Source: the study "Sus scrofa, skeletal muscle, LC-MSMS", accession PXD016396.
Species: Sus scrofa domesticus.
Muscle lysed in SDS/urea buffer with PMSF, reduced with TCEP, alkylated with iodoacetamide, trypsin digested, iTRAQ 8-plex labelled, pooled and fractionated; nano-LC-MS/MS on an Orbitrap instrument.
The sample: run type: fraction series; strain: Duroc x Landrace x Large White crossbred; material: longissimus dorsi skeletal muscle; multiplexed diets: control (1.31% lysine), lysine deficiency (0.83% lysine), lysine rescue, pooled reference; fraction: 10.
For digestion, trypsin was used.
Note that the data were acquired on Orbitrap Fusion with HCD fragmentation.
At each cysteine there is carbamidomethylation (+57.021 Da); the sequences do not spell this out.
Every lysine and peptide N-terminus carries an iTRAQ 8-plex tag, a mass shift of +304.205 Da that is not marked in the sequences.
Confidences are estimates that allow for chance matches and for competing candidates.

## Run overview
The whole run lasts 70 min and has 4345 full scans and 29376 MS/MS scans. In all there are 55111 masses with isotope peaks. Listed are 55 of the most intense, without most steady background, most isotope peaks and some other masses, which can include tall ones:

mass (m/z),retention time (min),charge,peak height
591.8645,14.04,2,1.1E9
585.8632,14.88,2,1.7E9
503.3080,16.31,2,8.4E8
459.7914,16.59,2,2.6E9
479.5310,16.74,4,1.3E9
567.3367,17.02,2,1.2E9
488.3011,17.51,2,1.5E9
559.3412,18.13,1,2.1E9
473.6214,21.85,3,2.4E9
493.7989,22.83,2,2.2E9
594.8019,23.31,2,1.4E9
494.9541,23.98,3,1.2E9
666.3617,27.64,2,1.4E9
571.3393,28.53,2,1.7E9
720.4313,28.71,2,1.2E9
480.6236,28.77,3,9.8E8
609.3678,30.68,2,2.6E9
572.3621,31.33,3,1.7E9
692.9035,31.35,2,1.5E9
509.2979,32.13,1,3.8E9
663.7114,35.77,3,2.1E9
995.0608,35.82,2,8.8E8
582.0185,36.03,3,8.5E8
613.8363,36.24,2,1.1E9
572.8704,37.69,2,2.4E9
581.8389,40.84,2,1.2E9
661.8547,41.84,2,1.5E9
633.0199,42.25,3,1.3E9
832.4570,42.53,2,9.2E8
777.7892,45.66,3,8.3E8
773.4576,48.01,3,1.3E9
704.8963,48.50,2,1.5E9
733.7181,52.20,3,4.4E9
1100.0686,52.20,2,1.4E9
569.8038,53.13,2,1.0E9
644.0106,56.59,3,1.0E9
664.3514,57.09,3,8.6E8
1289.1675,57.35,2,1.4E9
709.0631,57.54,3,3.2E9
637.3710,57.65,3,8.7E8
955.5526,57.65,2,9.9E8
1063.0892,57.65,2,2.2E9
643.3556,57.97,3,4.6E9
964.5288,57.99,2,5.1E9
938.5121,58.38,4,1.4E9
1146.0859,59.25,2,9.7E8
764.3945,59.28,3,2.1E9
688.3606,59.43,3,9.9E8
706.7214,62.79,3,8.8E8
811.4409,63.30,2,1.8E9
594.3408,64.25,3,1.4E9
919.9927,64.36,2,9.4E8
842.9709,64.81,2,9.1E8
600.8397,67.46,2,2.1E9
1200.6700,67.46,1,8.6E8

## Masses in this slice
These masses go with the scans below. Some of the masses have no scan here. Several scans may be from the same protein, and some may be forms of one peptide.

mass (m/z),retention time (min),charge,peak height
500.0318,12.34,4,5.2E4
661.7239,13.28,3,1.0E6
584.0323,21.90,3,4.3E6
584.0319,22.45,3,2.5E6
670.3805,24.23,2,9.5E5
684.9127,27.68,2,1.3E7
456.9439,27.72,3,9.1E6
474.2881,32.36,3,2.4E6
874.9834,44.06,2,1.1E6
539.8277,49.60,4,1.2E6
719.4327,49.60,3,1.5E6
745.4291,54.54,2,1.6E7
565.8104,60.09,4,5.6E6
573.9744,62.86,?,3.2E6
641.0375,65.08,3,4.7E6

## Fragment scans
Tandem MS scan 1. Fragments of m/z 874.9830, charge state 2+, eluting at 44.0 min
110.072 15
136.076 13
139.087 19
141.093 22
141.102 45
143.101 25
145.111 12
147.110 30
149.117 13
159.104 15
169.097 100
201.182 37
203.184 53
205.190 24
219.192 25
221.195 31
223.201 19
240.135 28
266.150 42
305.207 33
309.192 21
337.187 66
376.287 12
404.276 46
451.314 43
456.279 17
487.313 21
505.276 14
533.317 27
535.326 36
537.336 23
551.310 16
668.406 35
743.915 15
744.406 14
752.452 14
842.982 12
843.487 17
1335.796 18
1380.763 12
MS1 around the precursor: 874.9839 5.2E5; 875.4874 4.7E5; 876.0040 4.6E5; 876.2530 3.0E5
Marked peaks: y1 +K 451.314 | b1 +V 404.276 | b2 +M[+15.9949] 551.310 | a1 376.287 | Imm-Y 136.076
Candidate: VM[+15.9949]IYQDEVK, probability 0.90

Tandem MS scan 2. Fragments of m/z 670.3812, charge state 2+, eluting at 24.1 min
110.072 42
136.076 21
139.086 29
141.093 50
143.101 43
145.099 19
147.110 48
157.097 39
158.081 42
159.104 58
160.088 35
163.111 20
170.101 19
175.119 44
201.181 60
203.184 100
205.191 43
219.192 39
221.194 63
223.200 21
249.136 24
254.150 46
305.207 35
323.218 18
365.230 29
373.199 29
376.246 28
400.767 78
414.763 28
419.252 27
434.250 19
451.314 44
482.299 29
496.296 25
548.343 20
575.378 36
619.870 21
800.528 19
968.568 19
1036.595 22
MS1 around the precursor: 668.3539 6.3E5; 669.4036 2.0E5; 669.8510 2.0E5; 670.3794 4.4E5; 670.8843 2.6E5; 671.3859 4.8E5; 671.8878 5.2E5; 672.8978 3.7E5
Marked peaks: none made
Candidate: none found

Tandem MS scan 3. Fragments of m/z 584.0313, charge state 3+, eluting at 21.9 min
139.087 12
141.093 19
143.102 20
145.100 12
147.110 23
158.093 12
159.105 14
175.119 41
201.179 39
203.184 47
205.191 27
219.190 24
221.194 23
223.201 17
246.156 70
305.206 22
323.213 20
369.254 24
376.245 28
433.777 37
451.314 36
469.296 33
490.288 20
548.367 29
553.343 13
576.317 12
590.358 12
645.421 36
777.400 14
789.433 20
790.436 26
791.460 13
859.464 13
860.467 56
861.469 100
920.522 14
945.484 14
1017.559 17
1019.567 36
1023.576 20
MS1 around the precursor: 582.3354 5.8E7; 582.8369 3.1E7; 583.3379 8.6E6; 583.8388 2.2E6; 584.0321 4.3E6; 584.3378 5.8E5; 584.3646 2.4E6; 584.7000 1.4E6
Marked peaks: y1 +K 451.314 | y2 +P 548.367 | y3 +P 645.421 | y3++ 323.213 | b1++ +K 369.254 | b2++ +E 433.777 | b3++ +A 469.296 | b5++ +PA 553.343
Candidate: KEAPAPPK, probability 0.99

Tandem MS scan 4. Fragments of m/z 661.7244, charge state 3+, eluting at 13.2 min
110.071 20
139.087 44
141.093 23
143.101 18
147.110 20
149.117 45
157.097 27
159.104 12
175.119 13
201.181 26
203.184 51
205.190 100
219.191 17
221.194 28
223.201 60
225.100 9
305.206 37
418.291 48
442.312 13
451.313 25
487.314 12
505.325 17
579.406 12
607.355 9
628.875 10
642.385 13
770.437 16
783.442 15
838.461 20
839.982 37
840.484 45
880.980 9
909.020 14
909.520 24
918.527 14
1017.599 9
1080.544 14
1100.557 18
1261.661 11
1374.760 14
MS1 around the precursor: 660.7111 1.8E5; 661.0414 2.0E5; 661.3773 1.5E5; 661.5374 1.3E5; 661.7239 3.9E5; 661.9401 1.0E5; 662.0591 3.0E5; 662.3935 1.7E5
Marked peaks: y1 +K 451.313 | y2++ +K 442.312 | y8++ 783.442 | b1 +I 418.291 | b2 +S 505.325 | b3 +H 642.385 | b4 +Q 770.437 | b7 +SQD 1100.557 | b2-H2O 487.314 | Imm-H 110.071
Candidate: ISHQSQDKK, probability 0.99

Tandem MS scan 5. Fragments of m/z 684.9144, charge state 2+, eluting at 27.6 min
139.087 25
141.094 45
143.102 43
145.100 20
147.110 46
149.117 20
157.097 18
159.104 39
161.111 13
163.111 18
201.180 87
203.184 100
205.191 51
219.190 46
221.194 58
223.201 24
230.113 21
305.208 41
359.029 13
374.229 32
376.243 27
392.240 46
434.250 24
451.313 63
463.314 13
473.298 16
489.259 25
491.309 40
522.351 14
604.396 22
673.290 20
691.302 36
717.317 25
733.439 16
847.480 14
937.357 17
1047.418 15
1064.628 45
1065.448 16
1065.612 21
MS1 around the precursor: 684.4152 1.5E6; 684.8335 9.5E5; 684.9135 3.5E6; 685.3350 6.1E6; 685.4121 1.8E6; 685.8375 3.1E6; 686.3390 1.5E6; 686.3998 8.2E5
Marked peaks: y1 +K 451.313 | y2 +A 522.351 | b1 +S 392.240 | b2 +V 491.309 | b3 +I 604.396 | b4 +E 733.439 | b5 +N 847.480 | b2-H2O 473.298 | a2 463.314 | whole tag 305.208
Candidate: SVIENAK, probability 0.99

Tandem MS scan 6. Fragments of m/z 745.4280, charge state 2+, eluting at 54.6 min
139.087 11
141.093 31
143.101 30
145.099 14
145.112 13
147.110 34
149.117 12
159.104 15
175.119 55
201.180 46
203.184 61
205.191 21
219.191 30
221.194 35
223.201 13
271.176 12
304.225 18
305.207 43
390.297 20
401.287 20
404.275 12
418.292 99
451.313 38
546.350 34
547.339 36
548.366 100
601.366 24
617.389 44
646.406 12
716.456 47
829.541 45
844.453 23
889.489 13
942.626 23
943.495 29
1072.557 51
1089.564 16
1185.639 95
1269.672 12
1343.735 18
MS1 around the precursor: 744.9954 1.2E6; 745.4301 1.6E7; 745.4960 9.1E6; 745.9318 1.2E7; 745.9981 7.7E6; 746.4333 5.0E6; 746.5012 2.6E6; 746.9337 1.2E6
Marked peaks: y1 +R 175.119 | y3 +LL 401.287 | y5 +AE 601.366 | y7 +NE 844.453 | y9 +EV 1072.557 | b1 +L 418.292 | b2 +E 547.339 | b3 +V 646.406 | b5 +NE 889.489 | b7 +AE 1089.564 | y2-NH3 271.176 | b6-NH3 943.495 | b8-NH3 1185.639 | a1 390.297
Candidate: LEVNEAELLR, probability 0.99

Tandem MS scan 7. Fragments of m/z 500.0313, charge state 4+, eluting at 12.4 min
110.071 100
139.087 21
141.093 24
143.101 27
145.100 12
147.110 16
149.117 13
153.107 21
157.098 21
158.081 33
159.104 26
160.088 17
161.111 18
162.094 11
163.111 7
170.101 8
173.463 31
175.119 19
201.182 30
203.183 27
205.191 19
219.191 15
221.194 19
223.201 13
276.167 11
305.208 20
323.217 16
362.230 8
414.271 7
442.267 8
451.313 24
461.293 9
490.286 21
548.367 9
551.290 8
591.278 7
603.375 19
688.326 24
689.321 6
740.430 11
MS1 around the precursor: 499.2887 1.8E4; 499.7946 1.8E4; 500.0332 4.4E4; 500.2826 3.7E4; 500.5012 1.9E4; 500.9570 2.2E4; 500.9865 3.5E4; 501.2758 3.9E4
Marked peaks: y1 +R 175.119 | y2 +T 276.167 | y5 +GEE 591.278 | y6 +P 688.326 | b1 +G 362.230 | b2 +Q 490.286 | b3 +L 603.375 | b4 +H 740.430 | Imm-H 110.071
Candidate: GQLHHKPGEETR, probability 0.99

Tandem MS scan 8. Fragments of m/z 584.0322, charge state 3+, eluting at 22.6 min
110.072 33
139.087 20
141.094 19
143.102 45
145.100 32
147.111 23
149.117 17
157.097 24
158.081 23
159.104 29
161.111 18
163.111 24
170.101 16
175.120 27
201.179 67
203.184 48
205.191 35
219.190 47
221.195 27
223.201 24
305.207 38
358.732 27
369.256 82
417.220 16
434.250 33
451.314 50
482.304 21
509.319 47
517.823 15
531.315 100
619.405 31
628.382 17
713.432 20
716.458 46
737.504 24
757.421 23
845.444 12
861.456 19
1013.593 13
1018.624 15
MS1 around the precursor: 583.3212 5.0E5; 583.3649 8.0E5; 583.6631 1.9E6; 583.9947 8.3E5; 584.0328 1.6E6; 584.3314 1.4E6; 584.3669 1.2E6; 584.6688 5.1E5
Marked peaks: y1 +K 451.314 | y4 +APP 716.458 | y4++ 358.732 | y7 +EAP 1013.593 | b1 +K 737.504 | b1++ 369.256 | b4++ +EAP 517.823 | y3-NH3 628.382 | b4-NH3++ 509.319
Candidate: KEAPAPPK, probability 0.55 or KEAPPAPK, probability 0.15

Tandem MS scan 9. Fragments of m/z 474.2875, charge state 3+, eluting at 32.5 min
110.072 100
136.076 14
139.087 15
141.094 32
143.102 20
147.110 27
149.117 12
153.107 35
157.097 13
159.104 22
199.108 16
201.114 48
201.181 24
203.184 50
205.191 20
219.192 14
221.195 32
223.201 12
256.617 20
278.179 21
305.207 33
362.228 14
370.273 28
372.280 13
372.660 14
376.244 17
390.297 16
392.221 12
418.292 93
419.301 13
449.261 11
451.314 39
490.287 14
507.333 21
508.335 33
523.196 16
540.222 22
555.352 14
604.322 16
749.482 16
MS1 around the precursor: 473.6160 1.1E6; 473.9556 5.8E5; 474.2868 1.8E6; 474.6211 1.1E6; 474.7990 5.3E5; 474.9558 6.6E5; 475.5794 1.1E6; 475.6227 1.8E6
Marked peaks: y1 +K 451.314 | y2 +G 508.335 | b1 +I 418.292 | b2 +H 555.352 | b2++ 278.179 | a1 390.297 | Imm-H 110.072 | whole tag 305.207
Candidate: IHFGPGGK, probability 0.35

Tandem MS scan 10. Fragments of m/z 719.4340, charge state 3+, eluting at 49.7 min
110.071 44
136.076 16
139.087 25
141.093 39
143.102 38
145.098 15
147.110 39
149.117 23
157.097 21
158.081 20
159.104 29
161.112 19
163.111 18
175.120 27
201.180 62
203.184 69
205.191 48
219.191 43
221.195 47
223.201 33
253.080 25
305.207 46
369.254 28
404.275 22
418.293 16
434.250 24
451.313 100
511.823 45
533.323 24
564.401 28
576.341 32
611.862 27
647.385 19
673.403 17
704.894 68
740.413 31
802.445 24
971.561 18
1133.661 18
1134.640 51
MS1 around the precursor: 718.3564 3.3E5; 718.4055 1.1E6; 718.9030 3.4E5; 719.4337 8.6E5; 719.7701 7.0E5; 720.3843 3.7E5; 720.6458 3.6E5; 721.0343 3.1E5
Marked peaks: y1 +K 451.313 | y2 +L 564.401 | b1++ +K 369.254 | b4++ +AVD 511.823 | b5++ +E 576.341 | b6++ +A 611.862 | b7++ +A 647.385 | b8++ +D 704.894 | b9++ +A 740.413 | b5-H2O 1133.661 | b5-NH3 1134.640
Candidate: KAVDEAADALLK, probability 0.99

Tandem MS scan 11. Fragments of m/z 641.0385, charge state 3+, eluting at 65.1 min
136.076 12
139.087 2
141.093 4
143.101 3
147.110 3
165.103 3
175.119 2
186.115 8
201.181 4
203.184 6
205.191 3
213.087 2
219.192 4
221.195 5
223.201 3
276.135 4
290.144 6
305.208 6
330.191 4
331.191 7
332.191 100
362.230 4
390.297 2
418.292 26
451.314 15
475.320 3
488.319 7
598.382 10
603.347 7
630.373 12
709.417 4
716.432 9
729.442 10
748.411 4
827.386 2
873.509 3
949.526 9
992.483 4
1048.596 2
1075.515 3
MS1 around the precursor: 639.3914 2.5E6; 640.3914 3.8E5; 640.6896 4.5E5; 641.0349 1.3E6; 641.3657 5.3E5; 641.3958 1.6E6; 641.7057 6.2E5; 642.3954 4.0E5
Marked peaks: y1 +K 451.314 | y2 +F 598.382 | y4 +FQ 873.509 | b1 +L 418.292 | b3 +PD 630.373 | b4 +V 729.442 | b6 +YG 949.526 | b7 +V 1048.596 | y3-NH3 709.417 | a1 390.297 | Imm-Y 136.076
Candidate: LPDVYGVFQFK, probability 0.99

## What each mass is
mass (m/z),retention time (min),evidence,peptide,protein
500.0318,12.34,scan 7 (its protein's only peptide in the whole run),GQLHHKPGEETR,ALPL (rests on one peptide)
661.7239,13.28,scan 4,ISHQSQDKK,PHPT1
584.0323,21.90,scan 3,KEAPAPPK,RPL23A
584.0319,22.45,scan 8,KEAPAPPK (uncertain),"RPL23A, if the peptide is right"
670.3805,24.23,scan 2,not assigned,-
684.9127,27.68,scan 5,SVIENAK,MICOS complex subunit MIC60 (A0A481C5P1)
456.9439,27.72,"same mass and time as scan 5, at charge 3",SVIENAK,MICOS complex subunit MIC60 (A0A481C5P1)
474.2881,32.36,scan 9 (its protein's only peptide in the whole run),IHFGPGGK (only a guess),"Syndecan (A0A8D1NXR3), if the peptide is right (rests on one peptide)"
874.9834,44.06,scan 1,VM[+15.9949]IYQDEVK,Caveolae associated protein 1 (A0A8D1CV09)
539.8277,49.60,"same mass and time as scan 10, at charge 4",KAVDEAADALLK,MICOS complex subunit MIC60 (A0A481C5P1)
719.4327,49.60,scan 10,KAVDEAADALLK,MICOS complex subunit MIC60 (A0A481C5P1)
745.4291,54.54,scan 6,LEVNEAELLR,Caveolae associated protein 1 (A0A8D1CV09)
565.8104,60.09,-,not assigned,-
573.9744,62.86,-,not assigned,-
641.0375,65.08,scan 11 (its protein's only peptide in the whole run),LPDVYGVFQFK,Dolichyl-diphosphooligosaccharide--protein glycosyltransferase 48 kDa subunit (A0A8D1Y6W5) (rests on one peptide)

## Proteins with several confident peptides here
- Scans 1 and 6: 2 peptides of Caveolae associated protein 1 (A0A8D1CV09). These scans cover residues 206-215 and 221-229 of its 458 residues.
- Scans 5 and 10: 2 peptides of MICOS complex subunit MIC60 (A0A481C5P1). These scans cover residues 286-297 and 307-313 of its 758 residues.